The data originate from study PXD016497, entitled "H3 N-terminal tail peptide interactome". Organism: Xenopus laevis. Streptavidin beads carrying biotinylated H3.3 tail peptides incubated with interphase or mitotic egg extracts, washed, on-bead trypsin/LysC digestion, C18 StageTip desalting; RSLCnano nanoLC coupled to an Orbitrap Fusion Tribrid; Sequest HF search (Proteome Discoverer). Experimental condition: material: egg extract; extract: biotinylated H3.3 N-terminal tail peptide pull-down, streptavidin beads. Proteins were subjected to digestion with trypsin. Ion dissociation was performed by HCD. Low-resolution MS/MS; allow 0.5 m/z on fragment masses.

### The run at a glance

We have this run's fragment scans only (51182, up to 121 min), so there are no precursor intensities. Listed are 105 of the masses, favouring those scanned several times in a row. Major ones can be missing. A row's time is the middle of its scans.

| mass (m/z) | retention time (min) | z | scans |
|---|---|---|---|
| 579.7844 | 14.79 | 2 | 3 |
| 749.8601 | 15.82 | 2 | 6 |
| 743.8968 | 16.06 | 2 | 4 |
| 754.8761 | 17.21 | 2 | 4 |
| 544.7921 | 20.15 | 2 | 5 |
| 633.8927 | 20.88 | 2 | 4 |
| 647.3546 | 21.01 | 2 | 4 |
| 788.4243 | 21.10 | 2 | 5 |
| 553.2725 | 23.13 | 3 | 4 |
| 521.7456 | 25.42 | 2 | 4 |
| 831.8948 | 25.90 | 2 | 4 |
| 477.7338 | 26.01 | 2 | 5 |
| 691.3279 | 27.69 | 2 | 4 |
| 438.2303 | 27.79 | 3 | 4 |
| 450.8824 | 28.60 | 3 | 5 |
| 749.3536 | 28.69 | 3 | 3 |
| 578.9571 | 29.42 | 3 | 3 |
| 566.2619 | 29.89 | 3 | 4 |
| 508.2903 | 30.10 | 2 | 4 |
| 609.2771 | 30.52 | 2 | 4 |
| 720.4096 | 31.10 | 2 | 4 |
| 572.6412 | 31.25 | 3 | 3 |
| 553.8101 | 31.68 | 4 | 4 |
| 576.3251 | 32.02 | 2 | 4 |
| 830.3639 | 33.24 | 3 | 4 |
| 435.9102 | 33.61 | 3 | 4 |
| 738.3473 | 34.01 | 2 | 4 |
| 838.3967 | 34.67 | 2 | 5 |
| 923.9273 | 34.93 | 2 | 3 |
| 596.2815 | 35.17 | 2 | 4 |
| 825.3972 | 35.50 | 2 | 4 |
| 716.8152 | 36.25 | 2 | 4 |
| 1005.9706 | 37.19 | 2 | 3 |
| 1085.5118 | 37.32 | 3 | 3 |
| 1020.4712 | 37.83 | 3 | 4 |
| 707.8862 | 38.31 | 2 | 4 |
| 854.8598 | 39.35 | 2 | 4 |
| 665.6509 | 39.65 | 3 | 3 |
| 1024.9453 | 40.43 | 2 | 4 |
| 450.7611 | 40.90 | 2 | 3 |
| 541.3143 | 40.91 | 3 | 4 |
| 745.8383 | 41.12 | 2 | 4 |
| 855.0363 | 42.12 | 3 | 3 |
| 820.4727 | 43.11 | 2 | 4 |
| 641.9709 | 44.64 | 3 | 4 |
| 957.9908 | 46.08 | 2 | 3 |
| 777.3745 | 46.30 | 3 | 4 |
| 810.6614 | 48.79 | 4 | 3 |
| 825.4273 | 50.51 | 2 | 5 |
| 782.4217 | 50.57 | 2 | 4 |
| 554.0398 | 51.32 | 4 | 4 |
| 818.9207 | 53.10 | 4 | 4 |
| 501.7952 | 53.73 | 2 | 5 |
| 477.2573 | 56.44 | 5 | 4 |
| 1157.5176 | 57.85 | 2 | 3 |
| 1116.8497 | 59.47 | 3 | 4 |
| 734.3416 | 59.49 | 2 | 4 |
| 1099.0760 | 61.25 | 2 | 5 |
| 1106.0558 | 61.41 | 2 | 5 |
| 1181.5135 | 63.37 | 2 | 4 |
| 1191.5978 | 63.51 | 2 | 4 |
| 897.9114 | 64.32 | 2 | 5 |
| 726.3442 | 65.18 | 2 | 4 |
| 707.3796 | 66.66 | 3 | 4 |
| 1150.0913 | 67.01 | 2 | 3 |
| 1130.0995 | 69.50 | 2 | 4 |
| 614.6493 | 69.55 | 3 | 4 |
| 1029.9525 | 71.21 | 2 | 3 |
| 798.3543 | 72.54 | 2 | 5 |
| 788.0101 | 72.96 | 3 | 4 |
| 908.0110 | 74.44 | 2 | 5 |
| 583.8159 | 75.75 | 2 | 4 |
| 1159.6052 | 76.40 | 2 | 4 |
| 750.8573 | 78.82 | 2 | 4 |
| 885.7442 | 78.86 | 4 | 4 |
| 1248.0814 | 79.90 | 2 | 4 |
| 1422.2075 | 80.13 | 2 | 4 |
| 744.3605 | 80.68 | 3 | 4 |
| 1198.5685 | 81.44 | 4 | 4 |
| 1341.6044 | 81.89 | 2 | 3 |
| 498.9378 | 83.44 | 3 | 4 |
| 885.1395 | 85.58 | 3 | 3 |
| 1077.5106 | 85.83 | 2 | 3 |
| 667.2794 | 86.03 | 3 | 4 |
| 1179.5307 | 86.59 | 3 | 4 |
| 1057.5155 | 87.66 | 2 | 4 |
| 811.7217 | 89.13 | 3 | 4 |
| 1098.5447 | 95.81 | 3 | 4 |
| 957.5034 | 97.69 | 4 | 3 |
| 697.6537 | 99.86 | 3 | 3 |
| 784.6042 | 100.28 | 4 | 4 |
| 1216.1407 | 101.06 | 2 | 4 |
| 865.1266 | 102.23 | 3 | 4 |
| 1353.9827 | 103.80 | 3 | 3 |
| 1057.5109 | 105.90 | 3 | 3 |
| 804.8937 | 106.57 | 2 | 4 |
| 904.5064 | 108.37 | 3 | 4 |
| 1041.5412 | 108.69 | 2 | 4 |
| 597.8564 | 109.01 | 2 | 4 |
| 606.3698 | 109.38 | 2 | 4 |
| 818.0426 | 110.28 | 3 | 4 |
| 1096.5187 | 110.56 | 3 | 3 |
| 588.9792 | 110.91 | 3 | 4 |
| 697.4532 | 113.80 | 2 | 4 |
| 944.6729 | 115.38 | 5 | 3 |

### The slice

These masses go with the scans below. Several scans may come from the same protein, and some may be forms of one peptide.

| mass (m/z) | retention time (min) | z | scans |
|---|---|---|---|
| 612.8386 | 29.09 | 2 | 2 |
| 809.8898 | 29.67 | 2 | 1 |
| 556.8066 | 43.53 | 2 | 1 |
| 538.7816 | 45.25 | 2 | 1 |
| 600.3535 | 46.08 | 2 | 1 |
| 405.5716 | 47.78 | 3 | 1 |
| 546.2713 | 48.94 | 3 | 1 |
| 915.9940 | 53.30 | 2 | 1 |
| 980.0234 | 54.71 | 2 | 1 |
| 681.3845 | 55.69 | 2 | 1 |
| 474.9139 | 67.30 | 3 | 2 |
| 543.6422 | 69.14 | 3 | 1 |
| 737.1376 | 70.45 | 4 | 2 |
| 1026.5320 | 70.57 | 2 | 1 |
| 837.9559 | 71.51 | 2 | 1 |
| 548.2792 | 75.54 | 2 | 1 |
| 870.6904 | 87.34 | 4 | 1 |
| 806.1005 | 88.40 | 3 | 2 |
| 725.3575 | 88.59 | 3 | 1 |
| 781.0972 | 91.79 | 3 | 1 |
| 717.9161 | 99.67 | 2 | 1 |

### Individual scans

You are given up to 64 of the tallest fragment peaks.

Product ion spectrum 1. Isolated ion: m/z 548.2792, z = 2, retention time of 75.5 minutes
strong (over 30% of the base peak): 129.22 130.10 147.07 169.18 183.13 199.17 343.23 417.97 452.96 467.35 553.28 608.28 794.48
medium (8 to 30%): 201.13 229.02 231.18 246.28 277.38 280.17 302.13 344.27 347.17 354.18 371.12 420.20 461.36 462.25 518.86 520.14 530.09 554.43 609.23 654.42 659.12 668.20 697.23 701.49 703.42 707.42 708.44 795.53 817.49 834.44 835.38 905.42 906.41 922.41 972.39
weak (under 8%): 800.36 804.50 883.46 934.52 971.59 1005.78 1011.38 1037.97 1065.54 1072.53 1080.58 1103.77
Leading candidate: [Acetyl]-MQSVFNTVK - 99%
Peaks accounted for:
mz,ion
147.07,y1
231.18,y4^2
246.28,y2
302.13,b2
347.17,y3
354.18,y6^2
371.12,b3-H2O
461.36,y4
608.28,y5
609.23,y5 13C
707.42,y6
708.44,y6 13C
794.48,y7
795.53,y7 13C
905.42,y8-NH3
906.41,y8-NH3 13C
922.41,y8

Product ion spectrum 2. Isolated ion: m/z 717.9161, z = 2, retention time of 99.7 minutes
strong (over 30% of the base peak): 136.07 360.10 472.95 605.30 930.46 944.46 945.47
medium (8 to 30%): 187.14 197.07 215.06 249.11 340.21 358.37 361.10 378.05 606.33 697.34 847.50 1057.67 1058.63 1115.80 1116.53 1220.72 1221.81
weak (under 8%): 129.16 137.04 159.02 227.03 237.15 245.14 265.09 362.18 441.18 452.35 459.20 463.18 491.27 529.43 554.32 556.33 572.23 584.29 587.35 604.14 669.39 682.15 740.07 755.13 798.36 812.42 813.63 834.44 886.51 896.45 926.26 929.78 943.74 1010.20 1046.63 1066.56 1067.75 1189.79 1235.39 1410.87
Leading candidate: LTYLPELPFLTK - 99%
Peaks accounted for:
mz,ion
129.16,y1-H2O
136.07,imm Y
187.14,a2
197.07,b2-H2O
215.06,b2
360.10,b3-H2O or y6^2
378.05,b3
463.18,a4
472.95,y8^2
529.43,y9^2
587.35,y5-H2O
605.30,y5
606.33,y5 13C
812.42,b7-H2O
847.50,y7
944.46,y8
945.47,y8 13C
1057.67,y9
1220.72,y10

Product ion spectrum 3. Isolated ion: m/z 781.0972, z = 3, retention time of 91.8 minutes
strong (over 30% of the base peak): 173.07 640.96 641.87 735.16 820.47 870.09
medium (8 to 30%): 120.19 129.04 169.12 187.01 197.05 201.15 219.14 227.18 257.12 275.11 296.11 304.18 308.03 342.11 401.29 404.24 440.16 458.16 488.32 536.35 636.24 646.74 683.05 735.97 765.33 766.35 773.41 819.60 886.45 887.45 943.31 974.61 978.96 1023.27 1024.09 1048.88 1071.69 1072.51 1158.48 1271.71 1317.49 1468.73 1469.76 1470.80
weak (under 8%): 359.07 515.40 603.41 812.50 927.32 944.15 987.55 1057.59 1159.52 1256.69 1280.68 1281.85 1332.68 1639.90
Leading candidate: TVGQAFVGLPDEAAVLKEDLLR - 90%
Peaks accounted for:
mz,ion
120.19,imm F
173.07,a2
201.15,b2
401.29,y3
440.16,b5-NH3
458.16,y12^3
735.16,y13^2
773.41,y6
886.45,y7
943.31,y17^2
978.96,y18^2
1256.69,y11
1468.73,y13

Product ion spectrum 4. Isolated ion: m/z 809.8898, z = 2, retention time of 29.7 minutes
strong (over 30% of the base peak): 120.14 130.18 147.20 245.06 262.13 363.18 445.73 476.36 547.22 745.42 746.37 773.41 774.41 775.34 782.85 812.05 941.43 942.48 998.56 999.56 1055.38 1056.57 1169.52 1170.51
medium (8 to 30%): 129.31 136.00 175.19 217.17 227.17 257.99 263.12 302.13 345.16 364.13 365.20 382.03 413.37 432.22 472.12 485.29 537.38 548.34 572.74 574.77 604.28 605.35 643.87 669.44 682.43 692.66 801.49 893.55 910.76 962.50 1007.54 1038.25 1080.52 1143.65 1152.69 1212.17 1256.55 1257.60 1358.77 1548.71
Leading candidate: FNTSNGGPAPEAITDK - 99%
Peaks accounted for:
mz,ion
147.20,y1
245.06,b2-NH3
262.13,y2 or b2
345.16,b3-H2O or y3-H2O
363.18,y3 or b3
432.22,b4-H2O
476.36,y4
547.22,y5 or b5-NH3
604.28,b6-NH3
773.41,y7
941.43,y9
998.56,y10
1143.65,b12
1169.52,y12
1170.51,y12 13C
1256.55,b13 or y13

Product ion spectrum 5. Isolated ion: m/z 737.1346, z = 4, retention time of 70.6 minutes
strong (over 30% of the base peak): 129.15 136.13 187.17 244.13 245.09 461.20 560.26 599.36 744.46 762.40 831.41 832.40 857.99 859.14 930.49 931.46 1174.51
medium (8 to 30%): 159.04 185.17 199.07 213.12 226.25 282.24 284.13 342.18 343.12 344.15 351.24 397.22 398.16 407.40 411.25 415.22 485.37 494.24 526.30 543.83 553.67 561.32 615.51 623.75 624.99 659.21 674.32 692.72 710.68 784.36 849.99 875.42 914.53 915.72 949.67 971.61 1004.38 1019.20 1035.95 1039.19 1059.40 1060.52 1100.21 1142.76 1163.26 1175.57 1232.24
Leading candidate: VGESTFHTDRWVTPTLNELYNLKPK - 99%
Peaks accounted for:
mz,ion
129.15,a2 or y1-H2O
136.13,imm Y
159.04,imm W
244.13,y2
485.37,y4
560.26,y9^2
599.36,y5
744.46,y6-H2O
762.40,y6
857.99,b15^2
875.42,y7
914.53,b16^2
930.49,y23^3
949.67,y24^3
971.61,b17^2
1035.95,b18^2
1163.26,y19^2
1174.51,b20^2

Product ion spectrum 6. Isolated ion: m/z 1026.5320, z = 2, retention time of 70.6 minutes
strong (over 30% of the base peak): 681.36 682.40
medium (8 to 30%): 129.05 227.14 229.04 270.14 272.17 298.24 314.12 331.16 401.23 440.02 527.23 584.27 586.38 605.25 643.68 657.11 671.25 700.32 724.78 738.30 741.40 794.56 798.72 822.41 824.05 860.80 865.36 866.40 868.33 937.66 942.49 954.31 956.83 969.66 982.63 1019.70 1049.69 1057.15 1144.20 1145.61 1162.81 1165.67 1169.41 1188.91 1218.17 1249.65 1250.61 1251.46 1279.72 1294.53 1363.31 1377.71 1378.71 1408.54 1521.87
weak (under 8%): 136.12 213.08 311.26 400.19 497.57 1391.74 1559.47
Leading candidate: MPSESAAQSLALALPPPQSR as its M+1 isotope - 98%
Peaks accounted for:
mz,ion
229.04,b2
298.24,b3-H2O
584.27,y5
681.36,y6
682.40,y6 13C
794.56,y7
865.36,y8
866.40,y8 13C
1049.69,y10
1145.61,y11-NH3
1162.81,y11
1249.65,y12
1250.61,y12 13C
1377.71,y13

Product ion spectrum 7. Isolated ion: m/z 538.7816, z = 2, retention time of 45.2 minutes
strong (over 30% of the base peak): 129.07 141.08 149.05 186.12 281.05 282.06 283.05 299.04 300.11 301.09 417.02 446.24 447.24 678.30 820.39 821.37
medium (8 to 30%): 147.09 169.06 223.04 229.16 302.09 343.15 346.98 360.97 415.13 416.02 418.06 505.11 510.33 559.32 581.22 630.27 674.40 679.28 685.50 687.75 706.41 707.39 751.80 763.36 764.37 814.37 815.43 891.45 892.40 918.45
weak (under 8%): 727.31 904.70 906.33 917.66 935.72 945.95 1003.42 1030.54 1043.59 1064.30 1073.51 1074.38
Leading candidate: GGAAGGFLPAMK - 99%
Peaks accounted for:
mz,ion
129.07,y1-H2O
147.09,y1
169.06,b3-NH3
186.12,b3
229.16,a4
343.15,a6
446.24,y4
447.24,y4 13C
510.33,y11^2
559.32,y5
706.41,y6
763.36,y7
764.37,y7 13C
820.39,y8
821.37,y8 13C
891.45,y9

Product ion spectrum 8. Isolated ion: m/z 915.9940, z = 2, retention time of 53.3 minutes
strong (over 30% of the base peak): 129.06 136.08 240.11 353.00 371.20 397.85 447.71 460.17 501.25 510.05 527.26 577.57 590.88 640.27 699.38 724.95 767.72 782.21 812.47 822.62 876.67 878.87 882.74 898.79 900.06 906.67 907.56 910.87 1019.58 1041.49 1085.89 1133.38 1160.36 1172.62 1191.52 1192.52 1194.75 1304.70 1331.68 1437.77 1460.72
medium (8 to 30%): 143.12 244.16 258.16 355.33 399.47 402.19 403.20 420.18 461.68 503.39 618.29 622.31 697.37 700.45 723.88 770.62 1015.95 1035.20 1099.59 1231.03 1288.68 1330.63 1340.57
Leading candidate: KEIGVITYDIPTPAGEK - 65%; alternatively KELGVITYDIPTPAGEK - 25%
Mass alone cannot separate the I and L versions.
Fragments explained for the leading candidate:
mz,ion
129.06,y1-H2O
136.08,imm Y
240.11,b2-H2O
258.16,b2
371.20,b3
501.25,y5
527.26,b5
622.31,b6-H2O
640.27,b6
699.38,y7
700.45,y7 13C
812.47,y8
1019.58,b9
1191.52,y11
1192.52,y11 13C
1304.70,y12
1330.63,b12
1460.72,y14

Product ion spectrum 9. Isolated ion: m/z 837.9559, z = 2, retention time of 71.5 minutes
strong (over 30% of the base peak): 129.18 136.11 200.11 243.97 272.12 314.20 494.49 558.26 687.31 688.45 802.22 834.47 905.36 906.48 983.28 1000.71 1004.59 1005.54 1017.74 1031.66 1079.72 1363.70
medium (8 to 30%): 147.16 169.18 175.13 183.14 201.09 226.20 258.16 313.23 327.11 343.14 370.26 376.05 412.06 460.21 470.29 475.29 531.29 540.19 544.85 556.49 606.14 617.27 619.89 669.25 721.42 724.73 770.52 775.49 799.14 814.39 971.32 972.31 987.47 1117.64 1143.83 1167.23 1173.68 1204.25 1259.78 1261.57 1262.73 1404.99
Leading candidate: AQITGSLVAFPDVTQK - 99%
Peaks accounted for:
mz,ion
129.18,y1-H2O
147.16,y1
183.14,b2-NH3
200.11,b2
258.16,y2-NH3
313.23,b3
475.29,y4
540.19,b6-H2O
558.26,b6
687.31,y6
688.45,y6 13C
770.52,b8
834.47,y7
905.36,y8
906.48,y8 13C
1004.59,y9
1117.64,y10
1261.57,y12
1262.73,y12 13C

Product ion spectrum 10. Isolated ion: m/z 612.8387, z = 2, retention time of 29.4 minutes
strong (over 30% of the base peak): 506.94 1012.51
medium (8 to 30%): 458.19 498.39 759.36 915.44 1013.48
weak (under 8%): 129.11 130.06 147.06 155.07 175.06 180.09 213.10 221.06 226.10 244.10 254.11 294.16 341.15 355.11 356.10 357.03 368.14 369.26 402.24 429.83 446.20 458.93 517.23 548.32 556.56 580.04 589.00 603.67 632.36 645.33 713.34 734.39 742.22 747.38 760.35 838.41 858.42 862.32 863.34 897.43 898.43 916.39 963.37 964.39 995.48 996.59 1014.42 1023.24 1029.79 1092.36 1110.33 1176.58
Leading candidate: [Acetyl]-AVPGVNKDNIR - 99%
Peaks accounted for:
mz,ion
175.06,y1
213.10,b2
402.24,y3
429.83,y7^2
458.19,y8^2
506.94,y9^2
517.23,y4
645.33,y5
759.36,y6
760.35,y6 13C
858.42,y7
897.43,y8-H2O
915.44,y8
916.39,y8 13C
995.48,y9-NH3
1012.51,y9
1013.48,y9 13C

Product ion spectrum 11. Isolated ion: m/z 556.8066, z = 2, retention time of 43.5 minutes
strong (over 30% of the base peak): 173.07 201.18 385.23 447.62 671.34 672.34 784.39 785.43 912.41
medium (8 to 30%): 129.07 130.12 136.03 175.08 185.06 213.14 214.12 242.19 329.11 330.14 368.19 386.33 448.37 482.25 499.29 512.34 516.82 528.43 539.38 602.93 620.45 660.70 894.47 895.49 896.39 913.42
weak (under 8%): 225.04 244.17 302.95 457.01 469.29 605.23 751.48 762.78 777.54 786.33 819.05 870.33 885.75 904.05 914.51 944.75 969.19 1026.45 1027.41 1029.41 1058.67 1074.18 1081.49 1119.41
Leading candidate: SLQLDGNPLR - 99%
Peaks accounted for:
mz,ion
173.07,a2
175.08,y1
201.18,b2
329.11,b3
368.19,y3-NH3
385.23,y3
457.01,y8^2
482.25,y4-NH3
499.29,y4
671.34,y6
672.34,y6 13C
784.39,y7
785.43,y7 13C
894.47,y8-H2O
895.49,y8-NH3
896.39,y8-NH3 13C
912.41,y8
913.42,y8 13C

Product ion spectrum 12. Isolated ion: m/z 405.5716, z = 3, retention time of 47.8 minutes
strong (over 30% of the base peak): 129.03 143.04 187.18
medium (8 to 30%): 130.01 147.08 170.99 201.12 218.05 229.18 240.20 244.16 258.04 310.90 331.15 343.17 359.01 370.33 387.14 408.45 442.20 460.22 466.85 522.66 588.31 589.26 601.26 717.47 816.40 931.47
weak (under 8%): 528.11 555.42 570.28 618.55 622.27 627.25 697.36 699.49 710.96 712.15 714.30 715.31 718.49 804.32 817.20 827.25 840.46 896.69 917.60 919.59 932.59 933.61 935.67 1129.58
Leading candidate: GLIDVEKELAK - 99%
Peaks accounted for:
mz,ion
129.03,y1-H2O
143.04,a2
147.08,y1
170.99,b2
201.12,y2-NH3
218.05,y2
331.15,y3
359.01,y6^2
442.20,y4-H2O
460.22,y4
522.66,y9^2
588.31,y5
627.25,b6
717.47,y6
718.49,y6 13C
816.40,y7
931.47,y8
932.59,y8 13C

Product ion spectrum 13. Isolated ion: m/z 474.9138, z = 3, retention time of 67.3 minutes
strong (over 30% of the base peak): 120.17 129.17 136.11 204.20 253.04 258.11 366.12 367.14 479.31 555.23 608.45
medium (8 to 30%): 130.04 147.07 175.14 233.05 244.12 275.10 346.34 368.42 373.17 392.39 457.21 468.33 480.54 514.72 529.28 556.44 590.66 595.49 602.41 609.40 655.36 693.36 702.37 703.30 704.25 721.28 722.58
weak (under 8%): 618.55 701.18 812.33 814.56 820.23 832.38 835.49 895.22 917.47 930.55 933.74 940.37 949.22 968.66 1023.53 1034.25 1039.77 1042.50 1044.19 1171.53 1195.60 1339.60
Leading candidate: DHILEIFSTYGK - 99%
Peaks accounted for:
mz,ion
120.17,imm F
129.17,y1-H2O
136.11,imm Y
147.07,y1
204.20,y2
253.04,b2
366.12,b3
367.14,y3
468.33,y4
479.31,b4
555.23,y5
608.45,b5
609.40,b5 13C
702.37,y6
721.28,b6

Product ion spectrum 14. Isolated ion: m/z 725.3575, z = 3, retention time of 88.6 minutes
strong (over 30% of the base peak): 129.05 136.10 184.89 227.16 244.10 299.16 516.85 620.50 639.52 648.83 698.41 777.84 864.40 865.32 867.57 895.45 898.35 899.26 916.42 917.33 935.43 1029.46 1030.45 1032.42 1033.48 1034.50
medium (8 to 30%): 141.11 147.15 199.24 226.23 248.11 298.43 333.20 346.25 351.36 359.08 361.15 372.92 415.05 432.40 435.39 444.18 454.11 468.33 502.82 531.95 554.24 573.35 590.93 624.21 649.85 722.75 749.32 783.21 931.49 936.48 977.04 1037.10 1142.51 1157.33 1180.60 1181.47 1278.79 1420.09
Leading candidate: DGFWSHSVILPADTSVEWK - 99%
Peaks accounted for:
mz,ion
129.05,y1-H2O
147.15,y1
333.20,y2
444.18,y3-H2O
468.33,y8^2
516.85,y9^2
573.35,y10^2
620.50,b11^2
722.75,y13^2
749.32,y6
864.40,y7
898.35,b8-H2O
916.42,b8
935.43,y8
936.48,y8 13C
1029.46,b9
1030.45,y18^2
1032.42,y9
1033.48,y9 13C
1142.51,b10

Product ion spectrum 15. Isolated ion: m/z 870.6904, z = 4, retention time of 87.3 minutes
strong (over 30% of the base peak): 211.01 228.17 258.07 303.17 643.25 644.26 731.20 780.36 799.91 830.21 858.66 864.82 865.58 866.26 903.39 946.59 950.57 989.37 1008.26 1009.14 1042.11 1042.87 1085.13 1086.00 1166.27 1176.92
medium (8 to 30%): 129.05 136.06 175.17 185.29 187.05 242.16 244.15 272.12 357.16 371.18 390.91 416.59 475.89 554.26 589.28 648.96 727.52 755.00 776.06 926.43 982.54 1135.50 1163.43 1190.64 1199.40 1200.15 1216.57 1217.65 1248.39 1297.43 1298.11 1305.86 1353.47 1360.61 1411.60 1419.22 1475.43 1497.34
Leading candidate: VQETGEEIVVATTRVETMLGDTAVAVHPQDQR - 90%
Peaks accounted for:
mz,ion
175.17,y1
228.17,b2
303.17,y2
357.16,b3
390.91,y6^2
475.89,y8^2
643.25,y5
776.06,y21^3
780.36,y6
866.26,parent-H2O^4
903.39,y25^3
946.59,b27^3 or y26^3
950.57,y8
989.37,y27^3
1008.26,y28^3
1042.11,y29^3
1085.13,y30^3
1163.43,y21^2
1216.57,b23^2
1248.39,y23^2
1298.11,y24^2
1419.22,b27^2 or y26^2

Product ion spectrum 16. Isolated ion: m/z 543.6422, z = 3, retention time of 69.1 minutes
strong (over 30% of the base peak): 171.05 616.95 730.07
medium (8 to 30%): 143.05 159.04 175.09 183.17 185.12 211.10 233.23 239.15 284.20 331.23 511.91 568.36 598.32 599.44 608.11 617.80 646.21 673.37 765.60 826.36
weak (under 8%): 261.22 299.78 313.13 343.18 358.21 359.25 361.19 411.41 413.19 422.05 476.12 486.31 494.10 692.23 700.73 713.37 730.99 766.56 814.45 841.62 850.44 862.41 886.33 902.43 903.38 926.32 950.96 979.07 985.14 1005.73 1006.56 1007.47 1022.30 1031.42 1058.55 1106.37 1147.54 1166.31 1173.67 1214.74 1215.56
Leading candidate: VALLPLFQAETDRR - 99%
Peaks accounted for:
mz,ion
143.05,a2
171.05,b2
175.09,y1
284.20,b3
313.13,y2-H2O
331.23,y2
511.91,y8^2
568.36,y9^2
608.11,y10-H2O^2 or y10-NH3^2
616.95,y10^2
673.37,y11^2
730.07,y12^2
765.60,y13^2
1022.30,y8

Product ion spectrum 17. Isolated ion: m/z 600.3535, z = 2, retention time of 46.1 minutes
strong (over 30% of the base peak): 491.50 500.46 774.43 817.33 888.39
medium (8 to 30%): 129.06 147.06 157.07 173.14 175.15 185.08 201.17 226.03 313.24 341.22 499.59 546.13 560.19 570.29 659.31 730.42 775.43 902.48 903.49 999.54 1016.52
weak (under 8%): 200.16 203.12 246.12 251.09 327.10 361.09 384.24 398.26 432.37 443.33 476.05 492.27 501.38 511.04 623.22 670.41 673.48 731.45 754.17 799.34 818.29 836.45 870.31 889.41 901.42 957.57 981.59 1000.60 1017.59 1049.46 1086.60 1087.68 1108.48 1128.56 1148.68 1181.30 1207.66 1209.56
Leading candidate: LSPQTLNSIVK - 99%
Peaks accounted for:
mz,ion
129.06,y1-H2O
147.06,y1
173.14,a2
201.17,b2
246.12,y2
341.22,y3-H2O
398.26,a4
491.50,y9-H2O^2
500.46,y9^2
560.19,y5
623.22,b6-NH3
673.48,y6
774.43,y7
775.43,y7 13C
902.48,y8
903.49,y8 13C
981.59,y9-H2O
999.54,y9
1000.60,y9 13C
1086.60,y10

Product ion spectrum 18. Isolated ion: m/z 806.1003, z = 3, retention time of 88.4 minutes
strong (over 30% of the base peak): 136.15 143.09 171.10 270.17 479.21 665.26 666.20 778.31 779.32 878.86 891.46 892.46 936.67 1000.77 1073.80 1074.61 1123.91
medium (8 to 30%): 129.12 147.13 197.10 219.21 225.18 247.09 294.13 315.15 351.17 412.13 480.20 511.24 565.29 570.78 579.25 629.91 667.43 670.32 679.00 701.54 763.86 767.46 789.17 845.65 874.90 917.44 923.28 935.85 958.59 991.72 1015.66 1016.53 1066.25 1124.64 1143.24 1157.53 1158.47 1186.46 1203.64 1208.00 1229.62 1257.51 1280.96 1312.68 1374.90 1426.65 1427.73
Leading candidate: GIVFEDVRVPAENVLIGEGAGFK - 99%
Peaks accounted for:
mz,ion
129.12,y1-H2O
143.09,a2
147.13,y1
171.10,b2
270.17,b3
294.13,y2
351.17,y3
479.21,y5
665.26,y7
666.20,y7 13C
701.54,y14^2
763.86,b14^2
778.31,y8
779.32,y8 13C
878.86,y17^2
891.46,y9
892.46,y9 13C
935.85,y18^2
991.72,y19-H2O^2
1000.77,y19^2
1015.66,b9
1016.53,b9 13C
1073.80,y20^2
1123.91,y21^2
1312.68,b12
1426.65,b13
1427.73,b13 13C

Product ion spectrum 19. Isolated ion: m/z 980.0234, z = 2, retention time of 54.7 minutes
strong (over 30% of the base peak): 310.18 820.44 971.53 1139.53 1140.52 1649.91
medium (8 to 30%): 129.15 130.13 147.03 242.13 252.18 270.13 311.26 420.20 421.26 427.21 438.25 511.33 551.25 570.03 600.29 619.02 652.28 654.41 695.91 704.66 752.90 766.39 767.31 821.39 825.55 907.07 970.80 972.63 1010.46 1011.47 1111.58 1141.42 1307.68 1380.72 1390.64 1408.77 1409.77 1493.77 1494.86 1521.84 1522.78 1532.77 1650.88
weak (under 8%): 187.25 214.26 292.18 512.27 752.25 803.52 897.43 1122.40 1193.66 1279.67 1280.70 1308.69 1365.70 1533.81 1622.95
Leading candidate: VNGRPLEMIEPATLQYK - 99%
Peaks accounted for:
mz,ion
129.15,y1-H2O
147.03,y1
214.26,b2
292.18,y2-H2O
310.18,y2
420.20,y3-H2O
421.26,y3-NH3
427.21,b4
438.25,y3
551.25,y4
619.02,b11^2
652.28,y5
654.41,b12^2
766.39,b7
767.31,b7 13C
803.52,y7-NH3
820.44,y7
821.39,y7 13C
825.55,b15^2
897.43,b8
907.07,b16^2
1010.46,b9
1011.47,b9 13C
1111.58,a10
1139.53,b10
1140.52,b10 13C
1193.66,y10
1279.67,a12
1307.68,b12
1308.69,b12 13C
1380.72,a13
1390.64,b13-H2O
1408.77,b13
1409.77,b13 13C
1493.77,a14
1521.84,b14
1522.78,b14 13C
1532.77,y13
1533.81,y13 13C
1649.91,b15
1650.88,b15 13C

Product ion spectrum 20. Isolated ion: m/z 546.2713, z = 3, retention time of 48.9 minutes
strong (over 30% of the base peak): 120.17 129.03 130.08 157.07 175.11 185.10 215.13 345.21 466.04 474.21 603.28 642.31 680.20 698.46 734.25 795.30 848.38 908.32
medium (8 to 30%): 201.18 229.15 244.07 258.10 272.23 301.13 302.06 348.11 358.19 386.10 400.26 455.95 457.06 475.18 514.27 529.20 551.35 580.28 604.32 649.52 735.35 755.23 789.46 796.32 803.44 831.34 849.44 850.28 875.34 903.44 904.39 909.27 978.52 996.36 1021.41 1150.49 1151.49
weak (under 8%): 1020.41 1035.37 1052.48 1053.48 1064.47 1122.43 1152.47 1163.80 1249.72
Leading candidate: VKGDEIFNMEEGIR - 99%
Peaks accounted for:
mz,ion
120.17,imm F
157.07,y1-H2O
175.11,y1
345.21,y3
400.26,b4
474.21,y4
475.18,y4 13C
529.20,b5
603.28,y5
604.32,y5 13C
642.31,b6
734.25,y6
735.35,y6 13C
789.46,b7
831.34,y7-NH3
848.38,y7
849.44,y7 13C
903.44,b8
904.39,b8 13C

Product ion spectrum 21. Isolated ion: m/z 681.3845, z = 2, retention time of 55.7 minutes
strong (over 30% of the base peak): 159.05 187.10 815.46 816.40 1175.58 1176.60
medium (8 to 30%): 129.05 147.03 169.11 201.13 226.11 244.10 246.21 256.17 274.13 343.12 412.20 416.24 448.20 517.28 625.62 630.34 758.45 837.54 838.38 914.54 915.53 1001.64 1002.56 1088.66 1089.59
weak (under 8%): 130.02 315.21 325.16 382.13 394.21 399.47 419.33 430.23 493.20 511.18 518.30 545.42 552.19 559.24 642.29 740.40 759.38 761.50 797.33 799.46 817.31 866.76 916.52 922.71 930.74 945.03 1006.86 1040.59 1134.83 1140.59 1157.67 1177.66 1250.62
Leading candidate: SVSSSVGQLTGLVK - 99%
Peaks accounted for:
mz,ion
129.05,y1-H2O
147.03,y1
159.05,a2
169.11,b2-H2O
187.10,b2
246.21,y2 or a3
256.17,b3-H2O
274.13,b3
343.12,b4-H2O
416.24,y4
430.23,b5-H2O
448.20,b5
517.28,y5
630.34,y6
740.40,y7-H2O
758.45,y7
815.46,y8
816.40,y8 13C
914.54,y9
1001.64,y10
1002.56,y10 13C
1088.66,y11
1157.67,y12-H2O
1175.58,y12
1176.60,y12 13C

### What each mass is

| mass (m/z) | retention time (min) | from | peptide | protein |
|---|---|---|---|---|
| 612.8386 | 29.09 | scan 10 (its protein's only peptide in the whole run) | [Acetyl]-AVPGVNKDNIR | srek1ip1.S (rests on one peptide) |
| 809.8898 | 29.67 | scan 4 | FNTSNGGPAPEAITDK | EF-hand calcium-binding domain-containing protein 7 (A0A974D485) |
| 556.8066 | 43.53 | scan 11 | SLQLDGNPLR | lrrc40 |
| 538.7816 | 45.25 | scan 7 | GGAAGGFLPAMK | rtcb.L |
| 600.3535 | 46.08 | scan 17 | LSPQTLNSIVK | gca.L |
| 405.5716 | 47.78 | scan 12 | GLIDVEKELAK | vars1.S |
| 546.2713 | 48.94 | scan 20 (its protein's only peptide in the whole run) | VKGDEIFNMEEGIR | ipo9.L (rests on one peptide) |
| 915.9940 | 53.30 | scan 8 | KEIGVITYDIPTPAGEK (I or L uncertain) | vars1.S |
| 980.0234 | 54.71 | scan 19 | VNGRPLEMIEPATLQYK | rps16.S |
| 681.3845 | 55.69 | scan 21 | SVSSSVGQLTGLVK | lrrc40 |
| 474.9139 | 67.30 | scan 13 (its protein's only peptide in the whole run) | DHILEIFSTYGK | rnps1-a (or a close relative) (rests on one peptide) |
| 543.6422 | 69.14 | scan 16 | VALLPLFQAETDRR | ndufa13.L |
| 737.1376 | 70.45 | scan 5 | VGESTFHTDRWVTPTLNELYNLKPK | ndufa13.L |
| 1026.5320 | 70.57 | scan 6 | MPSESAAQSLALALPPPQSR as its M+1 isotope | plrg1.S |
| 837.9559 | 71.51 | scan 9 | AQITGSLVAFPDVTQK | Protein ELYS (A0A974CRE8) |
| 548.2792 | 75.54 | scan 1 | [Acetyl]-MQSVFNTVK | atg3.L |
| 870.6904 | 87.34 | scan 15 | VQETGEEIVVATTRVETMLGDTAVAVHPQDQR | vars1.S |
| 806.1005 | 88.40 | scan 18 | GIVFEDVRVPAENVLIGEGAGFK | acadm.L |
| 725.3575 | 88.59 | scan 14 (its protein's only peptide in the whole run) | DGFWSHSVILPADTSVEWK | Starch-binding domain-containing protein 1 (A0A974E027) (rests on one peptide) |
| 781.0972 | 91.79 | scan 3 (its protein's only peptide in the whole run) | TVGQAFVGLPDEAAVLKEDLLR | Uncharacterized protein LOC108708239 (A0A1L8HFH1) (rests on one peptide) |
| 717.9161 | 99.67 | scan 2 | LTYLPELPFLTK | lrrc40 |

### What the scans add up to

- Scans 2, 11 and 21: 3 peptides of Leucine-rich repeat-containing protein 40 (lrrc40, Q6GPJ5). These scans cover residues 188-201, 255-266 and 339-348 of its 605 residues.
- Scans 5 and 16: 2 peptides of NADH dehydrogenase [ubiquinone] 1 alpha subcomplex subunit 13 (ndufa13.L, Q66KN4). These scans cover residues 69-82 and 106-130 of its 144 residues.
- Scans 8, 12 and 15: 3 peptides of Valine--tRNA ligase (vars1.S, Q5U5C2). These scans cover residues 254-270, 503-534 and 1172-1182 of its 1243 residues.